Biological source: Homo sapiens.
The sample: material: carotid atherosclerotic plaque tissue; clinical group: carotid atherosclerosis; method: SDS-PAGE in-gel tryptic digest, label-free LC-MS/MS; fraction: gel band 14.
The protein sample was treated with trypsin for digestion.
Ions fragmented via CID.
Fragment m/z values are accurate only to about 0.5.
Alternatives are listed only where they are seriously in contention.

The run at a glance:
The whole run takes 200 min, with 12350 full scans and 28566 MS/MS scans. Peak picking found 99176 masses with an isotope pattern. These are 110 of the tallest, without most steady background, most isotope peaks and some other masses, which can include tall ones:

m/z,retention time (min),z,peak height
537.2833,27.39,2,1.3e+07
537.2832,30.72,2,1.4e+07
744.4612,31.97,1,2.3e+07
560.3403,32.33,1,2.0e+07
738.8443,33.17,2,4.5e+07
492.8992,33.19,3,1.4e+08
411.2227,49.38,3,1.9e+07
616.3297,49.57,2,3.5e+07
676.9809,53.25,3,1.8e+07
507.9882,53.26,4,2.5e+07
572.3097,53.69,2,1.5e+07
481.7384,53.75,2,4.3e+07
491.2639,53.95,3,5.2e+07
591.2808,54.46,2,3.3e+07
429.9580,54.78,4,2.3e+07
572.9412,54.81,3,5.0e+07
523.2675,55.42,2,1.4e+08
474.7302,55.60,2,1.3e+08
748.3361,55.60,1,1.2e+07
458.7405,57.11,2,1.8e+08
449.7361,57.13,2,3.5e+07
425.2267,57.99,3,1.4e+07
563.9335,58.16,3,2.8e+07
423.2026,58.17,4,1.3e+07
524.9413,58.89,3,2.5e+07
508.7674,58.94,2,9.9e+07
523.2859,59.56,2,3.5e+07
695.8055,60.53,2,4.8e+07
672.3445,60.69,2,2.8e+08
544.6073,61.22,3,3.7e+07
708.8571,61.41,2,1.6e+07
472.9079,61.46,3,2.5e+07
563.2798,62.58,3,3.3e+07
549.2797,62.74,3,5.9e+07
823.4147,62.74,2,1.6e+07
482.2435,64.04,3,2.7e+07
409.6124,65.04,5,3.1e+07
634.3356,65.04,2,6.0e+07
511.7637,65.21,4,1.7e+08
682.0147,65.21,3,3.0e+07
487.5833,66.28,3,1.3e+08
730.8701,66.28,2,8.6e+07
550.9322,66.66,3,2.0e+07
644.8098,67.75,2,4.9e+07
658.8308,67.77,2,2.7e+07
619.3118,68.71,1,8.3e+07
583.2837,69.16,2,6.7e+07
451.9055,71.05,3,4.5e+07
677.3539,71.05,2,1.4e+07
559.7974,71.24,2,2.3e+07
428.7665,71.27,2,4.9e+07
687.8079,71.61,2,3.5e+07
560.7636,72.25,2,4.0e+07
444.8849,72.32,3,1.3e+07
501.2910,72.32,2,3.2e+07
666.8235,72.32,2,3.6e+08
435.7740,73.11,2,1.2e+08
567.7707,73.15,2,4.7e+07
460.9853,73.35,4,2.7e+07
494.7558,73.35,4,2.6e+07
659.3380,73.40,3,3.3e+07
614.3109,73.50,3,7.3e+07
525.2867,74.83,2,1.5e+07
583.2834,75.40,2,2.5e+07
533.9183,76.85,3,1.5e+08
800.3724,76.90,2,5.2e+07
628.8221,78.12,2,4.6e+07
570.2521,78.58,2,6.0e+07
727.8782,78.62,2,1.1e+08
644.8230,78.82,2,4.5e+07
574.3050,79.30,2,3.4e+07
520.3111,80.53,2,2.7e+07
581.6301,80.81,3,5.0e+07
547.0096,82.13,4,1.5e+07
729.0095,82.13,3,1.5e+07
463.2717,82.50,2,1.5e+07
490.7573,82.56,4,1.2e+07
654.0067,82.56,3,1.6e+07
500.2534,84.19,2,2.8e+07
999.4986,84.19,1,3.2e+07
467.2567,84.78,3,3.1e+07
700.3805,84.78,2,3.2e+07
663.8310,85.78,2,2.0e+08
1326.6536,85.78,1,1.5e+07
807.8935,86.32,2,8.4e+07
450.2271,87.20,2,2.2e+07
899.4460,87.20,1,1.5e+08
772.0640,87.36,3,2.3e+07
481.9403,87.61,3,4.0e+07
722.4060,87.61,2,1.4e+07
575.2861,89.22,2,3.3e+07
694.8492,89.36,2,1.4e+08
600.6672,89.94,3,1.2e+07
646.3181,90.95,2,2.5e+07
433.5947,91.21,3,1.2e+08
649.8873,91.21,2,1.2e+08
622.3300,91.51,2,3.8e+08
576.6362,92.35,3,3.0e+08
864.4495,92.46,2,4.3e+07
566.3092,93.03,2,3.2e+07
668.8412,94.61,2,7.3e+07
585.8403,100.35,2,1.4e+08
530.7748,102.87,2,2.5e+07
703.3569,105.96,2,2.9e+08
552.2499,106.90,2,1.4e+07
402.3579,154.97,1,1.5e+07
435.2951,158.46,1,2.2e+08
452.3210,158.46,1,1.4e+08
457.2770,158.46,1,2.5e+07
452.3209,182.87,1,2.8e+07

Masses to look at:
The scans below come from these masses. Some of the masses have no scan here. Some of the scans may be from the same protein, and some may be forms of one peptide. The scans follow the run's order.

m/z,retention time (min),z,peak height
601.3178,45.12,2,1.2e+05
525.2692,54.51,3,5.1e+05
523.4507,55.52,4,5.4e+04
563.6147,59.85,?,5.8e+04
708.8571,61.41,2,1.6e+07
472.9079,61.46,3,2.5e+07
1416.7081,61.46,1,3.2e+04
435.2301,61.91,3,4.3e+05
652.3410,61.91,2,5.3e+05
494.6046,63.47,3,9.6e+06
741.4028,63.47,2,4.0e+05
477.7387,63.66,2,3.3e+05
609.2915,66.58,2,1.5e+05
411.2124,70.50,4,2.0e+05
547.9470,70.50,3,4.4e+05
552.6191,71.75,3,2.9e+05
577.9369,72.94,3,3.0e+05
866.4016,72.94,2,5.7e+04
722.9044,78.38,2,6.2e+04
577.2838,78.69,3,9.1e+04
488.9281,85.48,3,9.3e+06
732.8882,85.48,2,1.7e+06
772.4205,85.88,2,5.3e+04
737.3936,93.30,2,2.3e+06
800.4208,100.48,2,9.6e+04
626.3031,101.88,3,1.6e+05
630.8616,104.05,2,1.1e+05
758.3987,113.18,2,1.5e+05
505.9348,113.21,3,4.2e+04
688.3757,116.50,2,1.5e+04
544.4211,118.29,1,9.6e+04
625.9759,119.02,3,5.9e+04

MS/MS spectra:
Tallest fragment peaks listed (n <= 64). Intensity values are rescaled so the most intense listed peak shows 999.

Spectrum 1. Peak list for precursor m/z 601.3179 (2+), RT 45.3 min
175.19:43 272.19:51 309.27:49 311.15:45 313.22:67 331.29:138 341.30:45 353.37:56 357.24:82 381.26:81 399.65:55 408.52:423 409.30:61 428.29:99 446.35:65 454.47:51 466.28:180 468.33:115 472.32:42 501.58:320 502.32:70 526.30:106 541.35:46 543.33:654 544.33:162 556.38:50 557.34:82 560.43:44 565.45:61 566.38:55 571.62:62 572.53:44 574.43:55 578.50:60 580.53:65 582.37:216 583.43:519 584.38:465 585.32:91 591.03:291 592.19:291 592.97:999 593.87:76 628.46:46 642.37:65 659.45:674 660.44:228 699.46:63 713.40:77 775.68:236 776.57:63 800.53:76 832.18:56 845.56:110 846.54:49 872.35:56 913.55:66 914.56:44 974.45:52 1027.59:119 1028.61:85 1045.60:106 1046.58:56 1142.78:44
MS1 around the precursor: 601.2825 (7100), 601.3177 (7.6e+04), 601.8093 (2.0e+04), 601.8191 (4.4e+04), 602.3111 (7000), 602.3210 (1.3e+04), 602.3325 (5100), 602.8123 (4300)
Ranking:
1) RAEADVASLNR	0.99
Fragment ions: y6 659.45 | b5 543.33 | y6 M+1 660.44 | b5 M+1 544.33 | b10 1027.59 | y8 845.56 | y10 1045.60 | b5-NH3 526.30 | b4 428.29 | b3 357.24 | b7 713.40 | b8 800.53 | b9 913.55 | b6 642.37 | y10 M+1 1046.58 | y8 M+1 846.54 | y5 560.43 | b9 M+1 914.56 | y1 175.19 | y4-NH3 472.32

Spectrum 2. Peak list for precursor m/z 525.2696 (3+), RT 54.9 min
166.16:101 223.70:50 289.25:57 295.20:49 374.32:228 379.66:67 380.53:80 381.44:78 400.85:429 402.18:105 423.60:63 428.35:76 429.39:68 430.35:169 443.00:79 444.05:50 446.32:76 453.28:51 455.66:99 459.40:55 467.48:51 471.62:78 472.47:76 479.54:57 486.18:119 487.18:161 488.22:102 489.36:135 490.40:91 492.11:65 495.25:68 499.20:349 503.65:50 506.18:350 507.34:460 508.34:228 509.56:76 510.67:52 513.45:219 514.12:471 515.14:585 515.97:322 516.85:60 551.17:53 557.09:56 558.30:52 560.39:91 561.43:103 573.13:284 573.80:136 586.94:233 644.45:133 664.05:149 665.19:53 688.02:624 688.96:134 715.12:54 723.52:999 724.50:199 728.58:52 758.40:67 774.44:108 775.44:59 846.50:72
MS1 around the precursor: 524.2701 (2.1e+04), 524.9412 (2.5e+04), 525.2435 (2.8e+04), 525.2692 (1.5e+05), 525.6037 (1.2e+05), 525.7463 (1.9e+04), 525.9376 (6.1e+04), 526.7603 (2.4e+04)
Ranking:
1) KASDAEGDVAALN[Deamidated]RR	0.95
Fragment ions: y14(2+) 723.52 | y13(2+) 688.02 | y7(2+) 400.85 | b11-H2O(2+) 499.20 | y11(2+) 586.94 | y9(2+) 487.18 | y12(2+) 644.45 | b8 774.44 | b4 402.18 | y2(2+) 166.16 | y3 446.32 | b8 M+1 775.44

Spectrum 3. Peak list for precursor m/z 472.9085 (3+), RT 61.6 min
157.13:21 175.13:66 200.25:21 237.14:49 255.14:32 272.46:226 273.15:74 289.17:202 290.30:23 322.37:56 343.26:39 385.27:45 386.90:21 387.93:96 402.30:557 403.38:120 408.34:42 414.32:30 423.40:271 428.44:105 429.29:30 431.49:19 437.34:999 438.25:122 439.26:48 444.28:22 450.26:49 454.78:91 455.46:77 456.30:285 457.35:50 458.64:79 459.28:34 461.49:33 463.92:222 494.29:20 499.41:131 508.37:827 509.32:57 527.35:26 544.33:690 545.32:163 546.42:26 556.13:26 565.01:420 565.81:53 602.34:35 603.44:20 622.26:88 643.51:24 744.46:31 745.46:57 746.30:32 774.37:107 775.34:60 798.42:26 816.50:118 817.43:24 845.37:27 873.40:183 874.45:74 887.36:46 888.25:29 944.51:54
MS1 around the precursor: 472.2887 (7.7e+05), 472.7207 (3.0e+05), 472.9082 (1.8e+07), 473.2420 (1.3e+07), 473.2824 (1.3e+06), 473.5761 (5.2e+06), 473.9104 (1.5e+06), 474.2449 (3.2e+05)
Compared with scan 2, this peptide measures about 157.08 Da lighter. Recurring here: that scan's b8. Moved by the same mass, divided by the ion's charge: that scan's y3 to 289.17 (y2 here), y9(2+) to 408.34 (y8(2+) here).
Ranking:
1) KASDAEGDVAALNR	0.99
Fragment ions: b9(2+) 437.34 | b11(2+) or y10(2+) 508.37 | y5 544.33 | y3 402.30 | b12(2+) 565.01 | y4-NH3 or b5-NH3 456.30 | b10-H2O(2+) or y9-H2O(2+) 463.92 | y2 289.17 | b9 873.40 | y5 M+1 545.32 | b11-H2O(2+) or y10-H2O(2+) 499.41 | y3 M+1 403.38 | b8 774.37 | b9-H2O(2+) 428.44 | b8(2+) 387.93 | b13(2+) 622.26 | b9 M+1 874.45 | y1 175.13 | b8 M+1 775.34 | y8(2+) 408.34 | b6 602.34 | y5-NH3 527.35 | y6 643.51 | y1-H2O 157.13 | b2 200.25

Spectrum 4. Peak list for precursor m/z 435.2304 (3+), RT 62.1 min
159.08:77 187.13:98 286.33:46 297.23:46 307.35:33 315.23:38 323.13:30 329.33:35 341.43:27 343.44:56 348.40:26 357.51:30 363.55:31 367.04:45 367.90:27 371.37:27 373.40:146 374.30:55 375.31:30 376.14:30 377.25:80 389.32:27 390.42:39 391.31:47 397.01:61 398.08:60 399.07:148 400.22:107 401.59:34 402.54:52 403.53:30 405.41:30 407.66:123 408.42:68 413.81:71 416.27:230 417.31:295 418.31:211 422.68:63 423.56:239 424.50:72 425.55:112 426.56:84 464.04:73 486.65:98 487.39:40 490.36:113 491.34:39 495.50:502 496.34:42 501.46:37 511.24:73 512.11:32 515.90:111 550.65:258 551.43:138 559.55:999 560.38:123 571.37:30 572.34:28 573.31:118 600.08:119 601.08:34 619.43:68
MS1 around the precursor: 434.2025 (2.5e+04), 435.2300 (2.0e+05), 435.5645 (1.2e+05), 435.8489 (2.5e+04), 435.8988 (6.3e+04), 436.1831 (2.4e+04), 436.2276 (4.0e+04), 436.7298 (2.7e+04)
Ranking:
1) DAQEKLELTEK	0.95
Fragment ions: y9(2+) 559.55 | y8(2+) 495.50 | y9(3+) 373.40 | b7(2+) 407.66 | y4 490.36 | b2 187.13 | y3 377.25 | y5 619.43 | y4 M+1 491.34 | b3 315.23

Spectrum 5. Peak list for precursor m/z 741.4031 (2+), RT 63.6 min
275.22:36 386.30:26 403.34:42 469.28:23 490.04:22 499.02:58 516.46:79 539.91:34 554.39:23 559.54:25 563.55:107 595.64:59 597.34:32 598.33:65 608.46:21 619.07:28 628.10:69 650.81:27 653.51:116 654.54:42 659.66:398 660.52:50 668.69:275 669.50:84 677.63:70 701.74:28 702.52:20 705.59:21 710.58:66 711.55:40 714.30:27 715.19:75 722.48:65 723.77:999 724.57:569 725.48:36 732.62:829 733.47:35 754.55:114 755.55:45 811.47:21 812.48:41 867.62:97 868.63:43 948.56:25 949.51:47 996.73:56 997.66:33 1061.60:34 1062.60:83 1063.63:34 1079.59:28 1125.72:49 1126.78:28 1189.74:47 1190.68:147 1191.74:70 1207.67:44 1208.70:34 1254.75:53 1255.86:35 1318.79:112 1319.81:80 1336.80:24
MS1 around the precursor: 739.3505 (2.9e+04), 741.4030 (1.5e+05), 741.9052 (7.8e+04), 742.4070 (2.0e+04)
Ranking:
1) QVEEELTHLQKK	0.99
Fragment ions: precursor-H2O(2+) 732.62 | b11-H2O(2+) 659.66 | y11-H2O(2+) or b11(2+) 668.69 | b10-NH3 1190.68 | y5 653.51 | y6 754.55 | b11-NH3 1318.79 | y9(2+) 563.55 | y7 867.62 | b9-NH3 1062.60 | b11-NH3 M+1 1319.81 | y4 516.46 | y11(2+) 677.63 | b10-NH3 M+1 1191.74 | y10(2+) 628.10 | b5-NH3 598.33 | y8(2+) 499.02 | y8 996.73 | y10 1254.75 | y9 1125.72 | b8-NH3 949.51 | b10-H2O 1189.74 | y6 M+1 755.55 | b10 1207.67 | y7 M+1 868.63 | y5 M+1 654.54 | y3 403.34 | b7-NH3 812.48 | y2 275.22 | y10 M+1 1255.86 | b9-NH3 M+1 1063.63 | b9-H2O 1061.60 | b10 M+1 1208.70 | y8 M+1 997.66 | b5-H2O 597.34 | y9 M+1 1126.78 | b9 1079.59 | y3-NH3 386.30 | b8-H2O 948.56 | y11-NH3 1336.80 | b4-NH3 469.28 | b7-H2O 811.47

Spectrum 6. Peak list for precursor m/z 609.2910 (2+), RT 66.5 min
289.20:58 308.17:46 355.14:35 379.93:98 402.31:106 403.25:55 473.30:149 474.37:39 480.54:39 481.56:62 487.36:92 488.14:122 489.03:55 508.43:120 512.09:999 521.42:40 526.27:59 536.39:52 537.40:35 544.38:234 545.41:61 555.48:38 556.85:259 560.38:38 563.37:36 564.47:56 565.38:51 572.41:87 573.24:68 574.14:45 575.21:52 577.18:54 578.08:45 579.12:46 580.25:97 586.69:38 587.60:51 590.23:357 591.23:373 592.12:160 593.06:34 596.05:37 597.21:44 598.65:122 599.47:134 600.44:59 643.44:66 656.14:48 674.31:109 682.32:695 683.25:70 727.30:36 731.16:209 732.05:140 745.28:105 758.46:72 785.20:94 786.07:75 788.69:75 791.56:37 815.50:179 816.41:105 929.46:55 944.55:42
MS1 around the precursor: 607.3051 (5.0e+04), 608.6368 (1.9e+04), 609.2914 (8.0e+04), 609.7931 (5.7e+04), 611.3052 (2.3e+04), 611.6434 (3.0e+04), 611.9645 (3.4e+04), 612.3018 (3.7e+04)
Against scan 3, this peptide measures about 199.14 Da lighter. The peaks in common include that scan's y2, y3, y5 and y6. Moved by the same mass: that scan's b8 to 575.21 (b6 here), b9 to 674.31 (b7 here).
Ranking:
1) SDAEGDVAALNR	0.99
Fragment ions: y11-H2O(2+) 556.85 | y5 544.38 | y8 815.50 | y4 473.30 | y10(2+) 508.43 | b7 674.31 | y3 402.31 | b8 745.28 | b9 816.41 | y7(2+) 379.93 | y7 758.46 | y6 643.44 | y5 M+1 545.41 | y2 289.20 | b10 929.46 | b6 575.21 | y9 944.55 | y4 M+1 474.37 | b8-H2O 727.30

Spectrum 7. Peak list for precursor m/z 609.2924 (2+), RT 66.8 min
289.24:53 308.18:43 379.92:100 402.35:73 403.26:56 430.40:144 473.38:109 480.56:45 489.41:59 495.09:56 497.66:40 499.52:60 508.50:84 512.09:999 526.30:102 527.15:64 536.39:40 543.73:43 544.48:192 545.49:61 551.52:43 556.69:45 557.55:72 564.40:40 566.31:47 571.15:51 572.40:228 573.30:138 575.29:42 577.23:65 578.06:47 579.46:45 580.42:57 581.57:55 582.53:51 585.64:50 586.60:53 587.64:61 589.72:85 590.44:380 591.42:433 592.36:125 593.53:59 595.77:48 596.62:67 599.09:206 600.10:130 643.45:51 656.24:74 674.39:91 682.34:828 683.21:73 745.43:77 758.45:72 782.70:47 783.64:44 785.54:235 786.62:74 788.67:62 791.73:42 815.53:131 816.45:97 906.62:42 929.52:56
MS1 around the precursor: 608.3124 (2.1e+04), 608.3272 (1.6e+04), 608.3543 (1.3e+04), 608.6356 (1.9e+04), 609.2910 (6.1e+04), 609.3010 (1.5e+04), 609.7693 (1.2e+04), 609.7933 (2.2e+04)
Same precursor as scan 6 and at about the same time. Shared peaks include scan 6's y3, y4, y5, y6, y7, y7(2+), y8 and y10(2+).
Ranking:
1) SDAEGDVAALNR	0.99
Fragment ions: y5 544.48 | y8 815.53 | y4 473.38 | y7(2+) 379.92 | b9 816.45 | b7 674.39 | y10(2+) 508.50 | b8 745.43 | y3 402.35 | y7 758.45 | y5 M+1 545.49 | b4 403.26 | b10 929.52 | y2 289.24 | y6 643.45 | b6 575.29

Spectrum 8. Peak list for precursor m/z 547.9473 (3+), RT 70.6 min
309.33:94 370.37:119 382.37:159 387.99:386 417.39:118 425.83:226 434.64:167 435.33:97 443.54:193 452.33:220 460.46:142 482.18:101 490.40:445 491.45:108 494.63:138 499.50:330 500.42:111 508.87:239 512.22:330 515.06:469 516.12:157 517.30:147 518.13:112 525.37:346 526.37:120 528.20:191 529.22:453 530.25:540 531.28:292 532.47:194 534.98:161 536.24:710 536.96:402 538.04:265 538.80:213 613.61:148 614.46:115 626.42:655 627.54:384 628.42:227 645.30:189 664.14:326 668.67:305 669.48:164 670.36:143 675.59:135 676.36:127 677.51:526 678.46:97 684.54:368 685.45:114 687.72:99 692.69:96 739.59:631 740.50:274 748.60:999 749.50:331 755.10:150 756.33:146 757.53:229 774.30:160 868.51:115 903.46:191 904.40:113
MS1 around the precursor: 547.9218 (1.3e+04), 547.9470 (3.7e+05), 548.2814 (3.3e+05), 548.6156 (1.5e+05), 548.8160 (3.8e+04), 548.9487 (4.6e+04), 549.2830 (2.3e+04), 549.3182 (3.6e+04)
Ranking:
1) C[Carbamidomethyl]KQVEEELTHLQK	0.99
Fragment ions: b12(2+) 748.60 | y5 626.42 | y6 739.59 | y11(2+) 677.51 | b6(2+) 387.99 | b11(2+) 684.54 | y4 525.37 | y8(2+) or b12(3+) 499.50 | y6 M+1 740.50 | b8(2+) 508.87 | b7(2+) or y11(3+) 452.33 | b7 903.46 | b5 645.30 | b6 774.30 | y10(2+) 613.61 | y4 M+1 526.37 | y6(2+) or y3-H2O 370.37 | y7 868.51 | b7 M+1 904.40

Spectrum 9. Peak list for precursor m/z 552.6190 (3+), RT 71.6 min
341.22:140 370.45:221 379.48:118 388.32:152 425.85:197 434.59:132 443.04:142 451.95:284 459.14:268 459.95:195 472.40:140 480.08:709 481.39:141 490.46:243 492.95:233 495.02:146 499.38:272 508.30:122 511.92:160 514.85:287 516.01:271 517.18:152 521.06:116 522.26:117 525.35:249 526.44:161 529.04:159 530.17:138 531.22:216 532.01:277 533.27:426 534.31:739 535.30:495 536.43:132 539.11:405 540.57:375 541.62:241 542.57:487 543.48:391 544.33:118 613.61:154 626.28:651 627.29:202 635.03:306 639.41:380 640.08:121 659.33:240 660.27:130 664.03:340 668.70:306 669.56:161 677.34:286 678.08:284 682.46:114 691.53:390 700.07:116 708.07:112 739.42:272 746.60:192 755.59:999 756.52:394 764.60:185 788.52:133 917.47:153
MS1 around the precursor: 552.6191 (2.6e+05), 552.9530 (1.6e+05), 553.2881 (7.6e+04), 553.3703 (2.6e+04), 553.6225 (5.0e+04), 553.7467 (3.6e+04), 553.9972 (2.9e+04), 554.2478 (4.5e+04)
Against scan 8, the neutral mass is about 14.02 Da heavier. Shared peaks include that scan's y4, y5, y6, y10(2+) and y11(2+). Moved by the same mass, divided by the ion's charge: scan 8's b5 to 659.33, b7 to 917.47, b11(2+) to 691.53, b12(2+) to 755.59.
Ranking:
1) C[Propionamide]KQVEEELTHLQK	0.75
2) other	0.25
Fragment ions: b12(2+) 755.59 | y5 626.28 | b11(2+) 691.53 | b10(2+) 635.03 | y11(2+) 677.34 | y8(2+) 499.38 | y6 739.42 | b7(2+) 459.14 | y4 525.35 | b5 659.33 | y5 M+1 627.29 | y10(2+) 613.61 | b7 917.47 | y3 388.32 | b5 M+1 660.27

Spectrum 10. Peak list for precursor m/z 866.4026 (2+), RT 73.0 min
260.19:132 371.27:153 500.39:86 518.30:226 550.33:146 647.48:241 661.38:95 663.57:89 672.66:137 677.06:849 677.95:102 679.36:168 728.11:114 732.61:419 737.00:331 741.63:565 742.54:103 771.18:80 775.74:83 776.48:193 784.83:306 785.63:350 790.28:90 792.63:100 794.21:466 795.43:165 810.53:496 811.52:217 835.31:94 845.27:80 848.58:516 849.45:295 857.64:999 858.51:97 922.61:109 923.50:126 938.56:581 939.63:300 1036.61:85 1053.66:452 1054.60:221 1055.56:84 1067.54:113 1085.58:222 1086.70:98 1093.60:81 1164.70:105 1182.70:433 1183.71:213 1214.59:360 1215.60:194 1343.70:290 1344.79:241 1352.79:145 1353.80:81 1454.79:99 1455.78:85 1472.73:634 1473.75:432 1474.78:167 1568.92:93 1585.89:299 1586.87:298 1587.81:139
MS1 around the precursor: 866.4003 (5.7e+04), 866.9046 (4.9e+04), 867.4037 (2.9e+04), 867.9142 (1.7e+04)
Ranking:
1) YSEK[Acetyl]EDKYEEEIK	0.90
Fragment ions: precursor-H2O(2+) 857.64 | y10(2+) 677.06 | b11 1472.73 | y7 938.56 | y11(2+) 741.63 | y6 810.53 | y8 1053.66 | y9 1182.70 | b11 M+1 1473.75 | y11-H2O(2+) 732.61 | b9 1214.59 | b11(2+) 737.00 | y7 M+1 939.63 | b12 1585.89 | b12 M+1 1586.87 | b10 1343.70 | y5 647.48 | b10 M+1 1344.79 | y4 518.30 | b8 1085.58 | y8 M+1 1054.60 | y6 M+1 811.52 | y9 M+1 1183.71 | b9 M+1 1215.60 | b6-H2O 776.48 | b5 679.36 | y3-H2O 371.27 | b4 550.33 | y10 1352.79 | y2 260.19 | b8-H2O 1067.54 | b7 922.61 | y9-H2O 1164.70 | b11-H2O 1454.79 | b8 M+1 1086.70 | b5-H2O 661.38 | y12 1568.92 | y4-H2O 500.39 | y8-NH3 1036.61 | b11-H2O M+1 1455.78 | y10 M+1 1353.80

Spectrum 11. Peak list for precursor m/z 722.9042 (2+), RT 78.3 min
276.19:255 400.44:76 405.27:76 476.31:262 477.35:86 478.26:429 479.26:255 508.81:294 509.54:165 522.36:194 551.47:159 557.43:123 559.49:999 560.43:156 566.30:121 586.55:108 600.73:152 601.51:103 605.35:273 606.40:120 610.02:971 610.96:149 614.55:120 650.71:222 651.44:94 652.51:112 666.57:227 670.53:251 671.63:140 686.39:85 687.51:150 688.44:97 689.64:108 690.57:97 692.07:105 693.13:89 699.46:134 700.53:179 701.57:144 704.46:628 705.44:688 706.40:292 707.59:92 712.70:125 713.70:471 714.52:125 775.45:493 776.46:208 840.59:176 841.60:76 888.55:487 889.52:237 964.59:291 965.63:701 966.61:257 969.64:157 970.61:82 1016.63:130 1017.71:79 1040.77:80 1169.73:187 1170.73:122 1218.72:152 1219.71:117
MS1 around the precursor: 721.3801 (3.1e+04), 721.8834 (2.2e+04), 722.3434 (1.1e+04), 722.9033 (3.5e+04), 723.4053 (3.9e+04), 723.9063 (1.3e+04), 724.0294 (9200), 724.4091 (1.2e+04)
Ranking:
1) LLSDKLK[Acetyl]EAETR	0.90
Fragment ions: y10(2+) 610.02 | y6 775.45 | y7 888.55 | precursor-H2O(2+) 713.70 | y8(2+) 508.81 | y5 605.35 | y4 476.31 | y2 276.19 | b6 670.53 | y7 M+1 889.52 | y11(2+) 666.57 | y6 M+1 776.46 | b10 1169.73 | b7 840.59 | b8 969.64 | y10 1218.72 | b6 M+1 671.63 | y8 1016.63 | b5 557.43 | b10 M+1 1170.73 | y5 M+1 606.40 | y10 M+1 1219.71 | b6-H2O 652.51 | y4 M+1 477.35 | b8 M+1 970.61 | b9 1040.77 | y8 M+1 1017.71 | y3 405.27 | b7 M+1 841.60

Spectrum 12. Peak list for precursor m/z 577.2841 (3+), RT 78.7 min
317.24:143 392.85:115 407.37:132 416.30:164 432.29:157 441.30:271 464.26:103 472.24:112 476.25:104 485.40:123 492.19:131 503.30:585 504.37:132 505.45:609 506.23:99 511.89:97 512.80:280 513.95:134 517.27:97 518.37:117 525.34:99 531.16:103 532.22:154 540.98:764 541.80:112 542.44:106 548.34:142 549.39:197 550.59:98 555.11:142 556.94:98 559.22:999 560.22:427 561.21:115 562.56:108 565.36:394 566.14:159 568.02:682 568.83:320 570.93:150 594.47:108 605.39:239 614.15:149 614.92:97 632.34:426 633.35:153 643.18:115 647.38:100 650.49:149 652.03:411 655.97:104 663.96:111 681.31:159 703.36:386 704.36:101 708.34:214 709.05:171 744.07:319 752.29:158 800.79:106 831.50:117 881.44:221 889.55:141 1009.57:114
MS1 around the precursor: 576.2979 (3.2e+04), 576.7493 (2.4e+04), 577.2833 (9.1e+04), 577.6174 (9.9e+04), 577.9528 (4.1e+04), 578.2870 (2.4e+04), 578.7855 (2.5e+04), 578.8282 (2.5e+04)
Ranking:
1) AREYIYM[Oxidation]HFGEVAK	0.99
Fragment ions: b8(2+) 540.98 | y5 503.30 | y9(2+) 549.39 | y6 650.49 | y3 317.24 | y5 M+1 504.37 | b7(2+) or b11(3+) 472.24

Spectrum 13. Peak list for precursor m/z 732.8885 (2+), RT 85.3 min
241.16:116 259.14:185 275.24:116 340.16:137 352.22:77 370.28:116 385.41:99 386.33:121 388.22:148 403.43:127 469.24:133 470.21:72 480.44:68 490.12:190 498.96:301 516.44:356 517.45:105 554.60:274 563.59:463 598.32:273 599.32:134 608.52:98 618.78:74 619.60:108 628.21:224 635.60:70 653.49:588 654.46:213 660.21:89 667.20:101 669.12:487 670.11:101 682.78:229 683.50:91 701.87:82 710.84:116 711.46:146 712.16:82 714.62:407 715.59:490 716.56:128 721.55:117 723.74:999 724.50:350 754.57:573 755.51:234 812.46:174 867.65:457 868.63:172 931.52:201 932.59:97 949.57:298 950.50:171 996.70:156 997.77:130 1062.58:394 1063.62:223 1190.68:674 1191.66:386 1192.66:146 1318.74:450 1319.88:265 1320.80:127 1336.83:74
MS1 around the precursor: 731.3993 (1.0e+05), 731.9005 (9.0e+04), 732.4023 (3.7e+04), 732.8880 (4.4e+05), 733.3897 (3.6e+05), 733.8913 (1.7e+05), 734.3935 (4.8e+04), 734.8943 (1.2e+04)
Compared with scan 5, this peptide measures about 17.03 Da lighter. The peaks in common include that scan's y4, y5, y6, y7, y8, y8(2+), y9(2+) and y10(2+). Moved by the same mass: that scan's b9 to 1062.58, b10 to 1190.68.
Ranking:
1) [Gln->pyro-Glu]-QVEEELTHLQKK	0.99
Fragment ions: precursor-H2O(2+) 723.74 | b10 1190.68 | y5 653.49 | y6 754.57 | y9(2+) 563.59 | y7 867.65 | b11 1318.74 | b9 1062.58 | b10 M+1 1191.66 | y4 516.44 | y8(2+) 498.96 | b8 949.57 | b5 598.32 | b11 M+1 1319.88 | y6 M+1 755.51 | y10(2+) 628.21 | b9 M+1 1063.62 | y5 M+1 654.46 | b8-H2O 931.52 | b7 812.46 | y7 M+1 868.63 | b8 M+1 950.50 | y8 996.70 | b6 711.46 | b3 340.16 | b5 M+1 599.32 | b4 469.24 | y3 403.43 | y3-NH3 386.33 | y2 275.24 | y4 M+1 517.45 | y3-H2O 385.41 | b8-H2O M+1 932.59 | y11-NH3 1336.83 | y10-H2O(2+) 618.78 | y5-H2O 635.60

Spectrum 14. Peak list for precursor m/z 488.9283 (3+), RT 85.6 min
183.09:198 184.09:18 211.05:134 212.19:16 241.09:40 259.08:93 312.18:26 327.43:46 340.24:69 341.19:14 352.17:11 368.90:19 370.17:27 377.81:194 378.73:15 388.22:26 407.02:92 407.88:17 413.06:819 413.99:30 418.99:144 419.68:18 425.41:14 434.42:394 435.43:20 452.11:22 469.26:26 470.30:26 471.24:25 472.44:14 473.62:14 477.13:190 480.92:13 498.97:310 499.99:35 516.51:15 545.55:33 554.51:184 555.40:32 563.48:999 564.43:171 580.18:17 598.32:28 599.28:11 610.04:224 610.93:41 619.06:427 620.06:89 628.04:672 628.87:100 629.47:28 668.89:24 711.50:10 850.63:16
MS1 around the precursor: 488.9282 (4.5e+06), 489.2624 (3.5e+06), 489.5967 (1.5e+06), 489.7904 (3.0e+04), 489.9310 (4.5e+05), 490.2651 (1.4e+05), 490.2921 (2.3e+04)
The same neutral mass as scan 13, at another charge and at about the same time. Shared peaks include scan 13's b3, b4, b5, y8(2+), y9(2+) and y10(2+).
Ranking:
1) [Gln->pyro-Glu]-QVEEELTHLQKK	0.99
Fragment ions: y9(2+) 563.48 | y10(2+) 628.04 | y10-H2O(2+) 619.06 | y7(2+) 434.42 | y8(2+) 498.97 | a2 183.09 | y6(2+) 377.81 | y9-H2O(2+) 554.51 | y10(3+) 418.99 | b2 211.05 | y4(2+) 259.08 | b7(2+) 407.02 | b3 340.24 | b5 598.32 | a3 312.18 | b4 469.26 | b5 M+1 599.28

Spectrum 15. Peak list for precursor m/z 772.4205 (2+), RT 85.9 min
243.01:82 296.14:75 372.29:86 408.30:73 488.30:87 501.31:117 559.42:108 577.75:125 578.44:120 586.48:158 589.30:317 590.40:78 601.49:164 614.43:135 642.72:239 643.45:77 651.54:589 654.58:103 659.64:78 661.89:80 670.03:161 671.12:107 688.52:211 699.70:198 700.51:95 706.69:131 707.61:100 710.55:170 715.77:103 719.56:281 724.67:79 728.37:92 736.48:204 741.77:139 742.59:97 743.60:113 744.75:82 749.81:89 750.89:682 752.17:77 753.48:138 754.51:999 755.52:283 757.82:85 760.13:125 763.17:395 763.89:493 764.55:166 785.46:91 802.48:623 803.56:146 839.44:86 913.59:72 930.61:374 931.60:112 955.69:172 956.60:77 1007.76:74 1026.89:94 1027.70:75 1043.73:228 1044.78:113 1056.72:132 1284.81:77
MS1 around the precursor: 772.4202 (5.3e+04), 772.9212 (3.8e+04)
Ranking:
1) LEEELKNVTNNLK	0.99
Fragment ions: y7 802.48 | y11(2+) 651.54 | precursor-H2O(2+) 763.89 | y8 930.61 | y5 589.30 | y9 1043.73 | y6 688.52 | b12(2+) 699.70 | b8 955.69 | y7 M+1 803.56 | b5 614.43 | b9 1056.72 | b4 501.31 | y9 M+1 1044.78 | y8 M+1 931.60 | y7-NH3 785.46 | y4 488.30 | b3 372.29 | b7-NH3 839.44 | b6-H2O 724.67 | y5 M+1 590.40 | b8 M+1 956.60 | y8-NH3 913.59

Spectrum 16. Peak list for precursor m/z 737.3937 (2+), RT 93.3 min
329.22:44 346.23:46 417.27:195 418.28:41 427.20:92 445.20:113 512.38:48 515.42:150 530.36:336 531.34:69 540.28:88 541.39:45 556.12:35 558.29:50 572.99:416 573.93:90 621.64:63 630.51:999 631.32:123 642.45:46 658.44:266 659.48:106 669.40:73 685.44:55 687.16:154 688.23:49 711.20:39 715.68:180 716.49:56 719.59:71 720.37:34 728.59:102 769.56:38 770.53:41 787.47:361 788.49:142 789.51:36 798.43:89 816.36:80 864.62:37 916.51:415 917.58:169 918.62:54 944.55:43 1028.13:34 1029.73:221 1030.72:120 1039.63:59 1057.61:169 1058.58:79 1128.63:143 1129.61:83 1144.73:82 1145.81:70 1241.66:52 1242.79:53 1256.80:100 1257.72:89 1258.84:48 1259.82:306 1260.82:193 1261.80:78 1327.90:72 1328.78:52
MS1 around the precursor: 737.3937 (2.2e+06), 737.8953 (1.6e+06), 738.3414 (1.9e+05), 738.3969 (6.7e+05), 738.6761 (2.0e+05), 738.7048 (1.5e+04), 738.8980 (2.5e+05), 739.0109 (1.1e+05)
Ranking:
1) TIDDLEEKLAQAK	0.99
Fragment ions: y11(2+) 630.51 | y10(2+) 572.99 | y8 916.51 | y7 787.47 | y5 530.36 | y11 1259.82 | y6 658.44 | y9 1029.73 | y4 417.27 | y11 M+1 1260.82 | b9 1057.61 | y8 M+1 917.58 | y12(2+) or b6 687.16 | y9(2+) 515.42 | b10 1128.63 | y7 M+1 788.49 | y9 M+1 1030.72 | b4 445.20 | y6 M+1 659.48 | precursor-H2O(2+) 728.59 | b11 1256.80 | b4-H2O 427.20 | b11 M+1 1257.72 | b7-H2O 798.43 | b5-H2O 540.28 | b10 M+1 1129.61 | y10 1144.73 | b7 816.36 | b9 M+1 1058.58 | b6-H2O 669.40 | y10 M+1 1145.81 | y5 M+1 531.34 | b9-H2O 1039.63 | y11-H2O 1241.66 | b5 558.29 | y5-H2O 512.38 | y3 346.23 | y3-NH3 329.22 | b8 944.55 | y7-NH3 770.53 | y4 M+1 418.28 | y7-H2O 769.56

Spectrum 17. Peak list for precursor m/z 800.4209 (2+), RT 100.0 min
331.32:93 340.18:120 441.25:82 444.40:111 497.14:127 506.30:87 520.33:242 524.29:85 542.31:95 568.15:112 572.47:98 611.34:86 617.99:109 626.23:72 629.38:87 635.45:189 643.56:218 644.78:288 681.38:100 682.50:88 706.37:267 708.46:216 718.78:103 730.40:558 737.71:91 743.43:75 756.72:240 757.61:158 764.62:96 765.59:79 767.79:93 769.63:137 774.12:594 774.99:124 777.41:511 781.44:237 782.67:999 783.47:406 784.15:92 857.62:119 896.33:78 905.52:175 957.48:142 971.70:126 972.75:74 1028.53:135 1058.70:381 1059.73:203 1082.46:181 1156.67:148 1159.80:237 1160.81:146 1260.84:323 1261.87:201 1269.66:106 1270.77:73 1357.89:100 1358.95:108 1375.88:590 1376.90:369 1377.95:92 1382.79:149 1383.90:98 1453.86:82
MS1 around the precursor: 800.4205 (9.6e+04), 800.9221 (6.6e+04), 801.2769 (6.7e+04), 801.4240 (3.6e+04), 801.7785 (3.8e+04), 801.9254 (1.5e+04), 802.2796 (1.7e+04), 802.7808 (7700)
Ranking:
1) SHDTTSNTLAQLLAK	0.99
Fragment ions: y13 1375.88 | y10 1058.70 | y13 M+1 1376.90 | y12 1260.84 | y7 756.72 | y11 1159.80 | y6 643.56 | y10 M+1 1059.73 | y12 M+1 1261.87 | b12(2+) 635.45 | b13 1382.79 | b11 1156.67 | y11 M+1 1160.81 | b9 957.48 | b10 1028.53 | y9 971.70 | b3 340.18 | y8 857.62 | y4 444.40 | b12 1269.66 | y13-H2O 1357.89 | b13 M+1 1383.90 | y5 572.47 | b5 542.31 | y3 331.32 | b6 629.38 | b6-H2O 611.34 | b5-H2O 524.29 | b4 441.25 | b14 1453.86 | b7 743.43 | y9 M+1 972.75 | b12 M+1 1270.77

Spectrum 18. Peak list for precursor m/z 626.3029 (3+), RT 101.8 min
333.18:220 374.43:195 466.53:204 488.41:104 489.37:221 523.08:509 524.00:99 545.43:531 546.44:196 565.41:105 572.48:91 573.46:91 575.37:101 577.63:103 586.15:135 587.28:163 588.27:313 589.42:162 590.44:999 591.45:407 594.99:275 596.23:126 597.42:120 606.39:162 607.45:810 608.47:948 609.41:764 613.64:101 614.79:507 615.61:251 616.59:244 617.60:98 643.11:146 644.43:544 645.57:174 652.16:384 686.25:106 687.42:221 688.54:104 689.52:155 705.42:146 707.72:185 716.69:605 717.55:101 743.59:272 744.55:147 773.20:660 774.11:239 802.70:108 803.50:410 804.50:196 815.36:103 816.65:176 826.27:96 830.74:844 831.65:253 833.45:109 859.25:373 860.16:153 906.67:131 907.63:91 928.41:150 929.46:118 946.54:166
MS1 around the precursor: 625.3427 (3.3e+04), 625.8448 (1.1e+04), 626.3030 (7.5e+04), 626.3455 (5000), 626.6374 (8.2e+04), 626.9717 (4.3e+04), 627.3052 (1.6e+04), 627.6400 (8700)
Ranking:
1) C[Carbamidomethyl]GDLEEELKNVTN[Deamidated]NLK	0.70
2) C[Carbamidomethyl]GDLEEELKNVTNN[Deamidated]LK	0.25
Fragment ions, taking the likeliest candidate: y5 590.44 | y14(2+) 830.74 | y13(2+) 773.20 | y12(2+) 716.69 | b11(2+) 644.43 | y9(2+) 523.08 | y7 803.50 | y5 M+1 591.45 | y11(2+) 652.16 | y15(2+) 859.25 | b10(2+) 594.99 | y4 489.37 | b3 333.18 | y8(2+) 466.53 | y7 M+1 804.50 | y3 374.43 | b8 946.54 | y6 689.52 | b7 833.45 | b7-H2O 815.36 | b5 575.37

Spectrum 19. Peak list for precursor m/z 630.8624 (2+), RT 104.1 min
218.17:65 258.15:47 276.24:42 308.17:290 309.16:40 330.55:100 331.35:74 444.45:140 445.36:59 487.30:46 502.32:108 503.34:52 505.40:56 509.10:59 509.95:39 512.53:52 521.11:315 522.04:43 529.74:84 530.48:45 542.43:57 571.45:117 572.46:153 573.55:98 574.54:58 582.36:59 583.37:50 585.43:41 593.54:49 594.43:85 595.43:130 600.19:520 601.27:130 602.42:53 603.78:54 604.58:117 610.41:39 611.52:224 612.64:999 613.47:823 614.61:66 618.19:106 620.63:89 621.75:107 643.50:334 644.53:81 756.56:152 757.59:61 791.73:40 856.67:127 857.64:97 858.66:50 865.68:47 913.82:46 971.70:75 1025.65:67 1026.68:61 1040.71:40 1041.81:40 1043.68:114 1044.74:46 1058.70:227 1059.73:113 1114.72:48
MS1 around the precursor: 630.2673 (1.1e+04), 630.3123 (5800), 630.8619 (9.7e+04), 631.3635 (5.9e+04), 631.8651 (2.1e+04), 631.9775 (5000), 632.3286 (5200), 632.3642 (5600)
Compared with scan 17, the neutral mass is about 339.12 Da lighter. Recurring here: scan 17's y3, y4, y5, y6, y7, y8, y9 and y10. Shifted by that mass: that scan's b13 to 1043.68 (b10 here), b14 to 1114.72 (b11 here).
Ranking:
1) TTSNTLAQLLAK	0.99
Fragment ions: y6 643.50 | y10-H2O(2+) 521.11 | y10 1058.70 | y5 572.46 | y7 756.56 | y4 444.45 | y11-H2O(2+) 571.45 | b10 1043.68 | y10 M+1 1059.73 | precursor-H2O(2+) 621.75 | y8 857.64 | y6 M+1 644.53 | y9 971.70 | y3 331.35 | b10-H2O 1025.65 | y2 218.17 | y7 M+1 757.59 | b5 505.40 | y8 M+1 858.66 | b11 1114.72 | b10 M+1 1044.74 | b5-H2O 487.30 | y10-H2O 1040.71

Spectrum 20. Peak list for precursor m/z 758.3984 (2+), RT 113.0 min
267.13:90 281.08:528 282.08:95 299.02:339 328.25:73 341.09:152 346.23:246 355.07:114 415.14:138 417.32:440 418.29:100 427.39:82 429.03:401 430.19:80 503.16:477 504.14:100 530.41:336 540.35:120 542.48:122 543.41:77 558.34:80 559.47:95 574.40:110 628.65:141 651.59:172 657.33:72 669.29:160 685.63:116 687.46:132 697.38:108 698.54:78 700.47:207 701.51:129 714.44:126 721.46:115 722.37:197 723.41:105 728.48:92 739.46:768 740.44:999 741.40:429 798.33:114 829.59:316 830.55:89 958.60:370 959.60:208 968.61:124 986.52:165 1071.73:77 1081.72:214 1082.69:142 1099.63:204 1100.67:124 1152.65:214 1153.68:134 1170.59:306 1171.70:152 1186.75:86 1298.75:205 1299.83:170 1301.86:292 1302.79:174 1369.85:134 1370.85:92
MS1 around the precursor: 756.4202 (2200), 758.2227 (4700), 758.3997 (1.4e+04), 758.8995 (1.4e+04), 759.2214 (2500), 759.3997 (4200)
Compared with scan 16, the neutral mass is about 42.01 Da heavier. The peaks in common include scan 16's b5, y3, y4 and y5. Shifted by that mass: that scan's b8 to 986.52, b9 to 1099.63, b10 to 1170.59, b11 to 1298.75, y6 to 700.47.
Ranking:
1) TIDDLEEK[Acetyl]LAQAK	0.90
Fragment ions: y4 417.32 | y8 958.60 | y5 530.41 | y7 829.59 | b10 1170.59 | y11 1301.86 | y3 346.23 | b10-H2O 1152.65 | y8 M+1 959.60 | y6 700.47 | b11 1298.75 | b9 1099.63 | y11 M+1 1302.79 | y11(2+) 651.59 | b11 M+1 1299.83 | b8 986.52 | b6-H2O 669.29 | b10 M+1 1171.70 | b12 1369.85 | b6 687.46 | b8-H2O 968.61 | b9 M+1 1100.67 | b5-H2O 540.35 | b7-H2O 798.33 | y4 M+1 418.29 | b12 M+1 1370.85 | y7 M+1 830.55 | y10 1186.75 | b5 558.34 | y9 1071.73 | y3-H2O 328.25

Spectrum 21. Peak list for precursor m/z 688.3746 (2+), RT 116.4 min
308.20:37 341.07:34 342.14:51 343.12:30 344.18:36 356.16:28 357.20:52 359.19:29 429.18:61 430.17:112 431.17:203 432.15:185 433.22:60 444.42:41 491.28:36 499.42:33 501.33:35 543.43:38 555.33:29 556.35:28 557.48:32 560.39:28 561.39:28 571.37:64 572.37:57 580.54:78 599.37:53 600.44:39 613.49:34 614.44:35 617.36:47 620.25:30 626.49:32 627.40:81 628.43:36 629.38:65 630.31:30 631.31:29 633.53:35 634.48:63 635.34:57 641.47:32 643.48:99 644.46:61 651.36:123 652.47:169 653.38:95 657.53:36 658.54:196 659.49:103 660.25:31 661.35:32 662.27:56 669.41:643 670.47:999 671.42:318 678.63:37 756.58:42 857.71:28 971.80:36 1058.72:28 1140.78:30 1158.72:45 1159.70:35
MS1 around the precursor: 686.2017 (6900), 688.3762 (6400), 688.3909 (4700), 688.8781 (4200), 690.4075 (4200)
Against scan 19, the neutral mass is about 115.02 Da heavier. Recurring here: that scan's y4, y6, y7 and y10. Moved by the same mass: scan 19's b5 to 620.25 (b6 here), b10 to 1158.72 (b11 here).
Ranking:
1) DTTSNTLAQLLAK	0.90
Fragment ions: y6 643.48 | b11 1158.72 | y7 756.58 | y4 444.42 | a5 491.28 | b5-H2O 501.33 | b6 620.25 | y5-NH3 555.33 | y10 1058.72

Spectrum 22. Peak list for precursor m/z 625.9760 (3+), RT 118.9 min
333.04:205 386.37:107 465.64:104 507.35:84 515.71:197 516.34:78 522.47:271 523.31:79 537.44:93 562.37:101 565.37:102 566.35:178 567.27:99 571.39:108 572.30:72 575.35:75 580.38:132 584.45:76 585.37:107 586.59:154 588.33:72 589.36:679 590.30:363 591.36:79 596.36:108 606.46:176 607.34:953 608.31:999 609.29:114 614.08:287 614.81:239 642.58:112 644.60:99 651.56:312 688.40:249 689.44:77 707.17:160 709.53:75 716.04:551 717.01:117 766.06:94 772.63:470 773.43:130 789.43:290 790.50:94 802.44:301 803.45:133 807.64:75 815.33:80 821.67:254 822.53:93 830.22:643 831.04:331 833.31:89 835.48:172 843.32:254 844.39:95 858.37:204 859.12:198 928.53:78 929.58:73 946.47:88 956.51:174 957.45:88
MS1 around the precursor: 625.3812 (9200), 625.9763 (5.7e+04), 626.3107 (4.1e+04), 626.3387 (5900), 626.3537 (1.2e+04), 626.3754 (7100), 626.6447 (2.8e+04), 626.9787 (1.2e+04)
Against scan 15, this peptide measures about 332.08 Da heavier. The peaks in common include that scan's y5, y6, y7 and y11(2+). Shifted by that mass: that scan's b4 to 833.31 (b7 here), b5 to 946.47 (b8 here).
Ranking:
1) C[Carbamidomethyl]GDLEEELKNVTNNLK	0.99
Fragment ions: y5 589.36 | y14(2+) 830.22 | y12(2+) 716.04 | y13(2+) 772.63 | y11(2+) 651.56 | y7 802.44 | y9(2+) 522.47 | y6 688.40 | b3 333.04 | y15(2+) 858.37 | y7 M+1 803.45 | b11(2+) 644.60 | b7 833.31 | b8 946.47 | b7-H2O 815.33 | y6 M+1 689.44 | b5 575.35

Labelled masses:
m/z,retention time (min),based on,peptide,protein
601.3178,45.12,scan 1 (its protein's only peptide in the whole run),RAEADVASLNR,TPM2 (rests on one peptide)
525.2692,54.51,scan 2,KASDAEGDVAALN[Deamidated]RR,TPM4
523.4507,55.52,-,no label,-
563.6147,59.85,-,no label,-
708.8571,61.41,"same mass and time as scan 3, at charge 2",KASDAEGDVAALNR,TPM4
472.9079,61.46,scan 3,KASDAEGDVAALNR,TPM4
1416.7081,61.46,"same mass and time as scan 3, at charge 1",KASDAEGDVAALNR,TPM4
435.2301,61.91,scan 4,DAQEKLELTEK,TPM4
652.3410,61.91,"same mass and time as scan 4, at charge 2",DAQEKLELTEK,TPM4
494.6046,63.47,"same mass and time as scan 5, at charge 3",QVEEELTHLQKK,TPM4
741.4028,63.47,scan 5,QVEEELTHLQKK,TPM4
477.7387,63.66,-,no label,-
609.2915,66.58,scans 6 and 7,SDAEGDVAALNR,TPM4
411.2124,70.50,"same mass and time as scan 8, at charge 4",C[Carbamidomethyl]KQVEEELTHLQK,TPM4
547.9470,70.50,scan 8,C[Carbamidomethyl]KQVEEELTHLQK,TPM4
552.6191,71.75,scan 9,C[Propionamide]KQVEEELTHLQK (uncertain),"TPM4, if the peptide is right"
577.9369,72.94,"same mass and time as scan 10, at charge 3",YSEK[Acetyl]EDKYEEEIK,TPM4 (or a close relative)
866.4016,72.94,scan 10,YSEK[Acetyl]EDKYEEEIK,TPM4 (or a close relative)
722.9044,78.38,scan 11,LLSDKLK[Acetyl]EAETR,TPM4 (or a close relative)
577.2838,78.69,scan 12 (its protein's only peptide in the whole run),AREYIYM[Oxidation]HFGEVAK,KEAP1 (rests on one peptide)
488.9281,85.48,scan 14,[Gln->pyro-Glu]-QVEEELTHLQKK,TPM4
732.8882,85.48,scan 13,[Gln->pyro-Glu]-QVEEELTHLQKK,TPM4
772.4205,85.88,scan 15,LEEELKNVTNNLK,TPM4 (or a close relative)
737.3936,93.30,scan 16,TIDDLEEKLAQAK,TPM4 (or a close relative)
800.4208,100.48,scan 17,SHDTTSNTLAQLLAK,CAVIN3
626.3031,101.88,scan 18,C[Carbamidomethyl]GDLEEELKNVTN[Deamidated]NLK (site uncertain),TPM4 (or a close relative)
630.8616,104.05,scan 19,TTSNTLAQLLAK,CAVIN3
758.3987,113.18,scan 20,TIDDLEEK[Acetyl]LAQAK,TPM4 (or a close relative)
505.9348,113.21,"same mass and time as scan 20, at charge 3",TIDDLEEK[Acetyl]LAQAK,TPM4 (or a close relative)
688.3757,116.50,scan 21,DTTSNTLAQLLAK,CAVIN3
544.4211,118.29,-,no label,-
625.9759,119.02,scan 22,C[Carbamidomethyl]GDLEEELKNVTNNLK,TPM4 (or a close relative)

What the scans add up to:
- Scans 2, 3, 4, 5, 6, 7, 8, 10, 11, 13, 14, 15, 16, 18, 20 and 22: 11 peptides of Isoform 2 of Tropomyosin alpha-4 chain (TPM4, P67936-2). These scans cover residues 36-49, 66-91, 190-205, 214-238 and 252-264 of its 284 residues. 5 of the peptides could also come from a close relative. Scan 9 may belong here too.
- Scans 17, 19 and 21: 3 peptides of Caveolae-associated protein 3 (CAVIN3, Q969G5). These scans cover residues 70-84 of its 261 residues.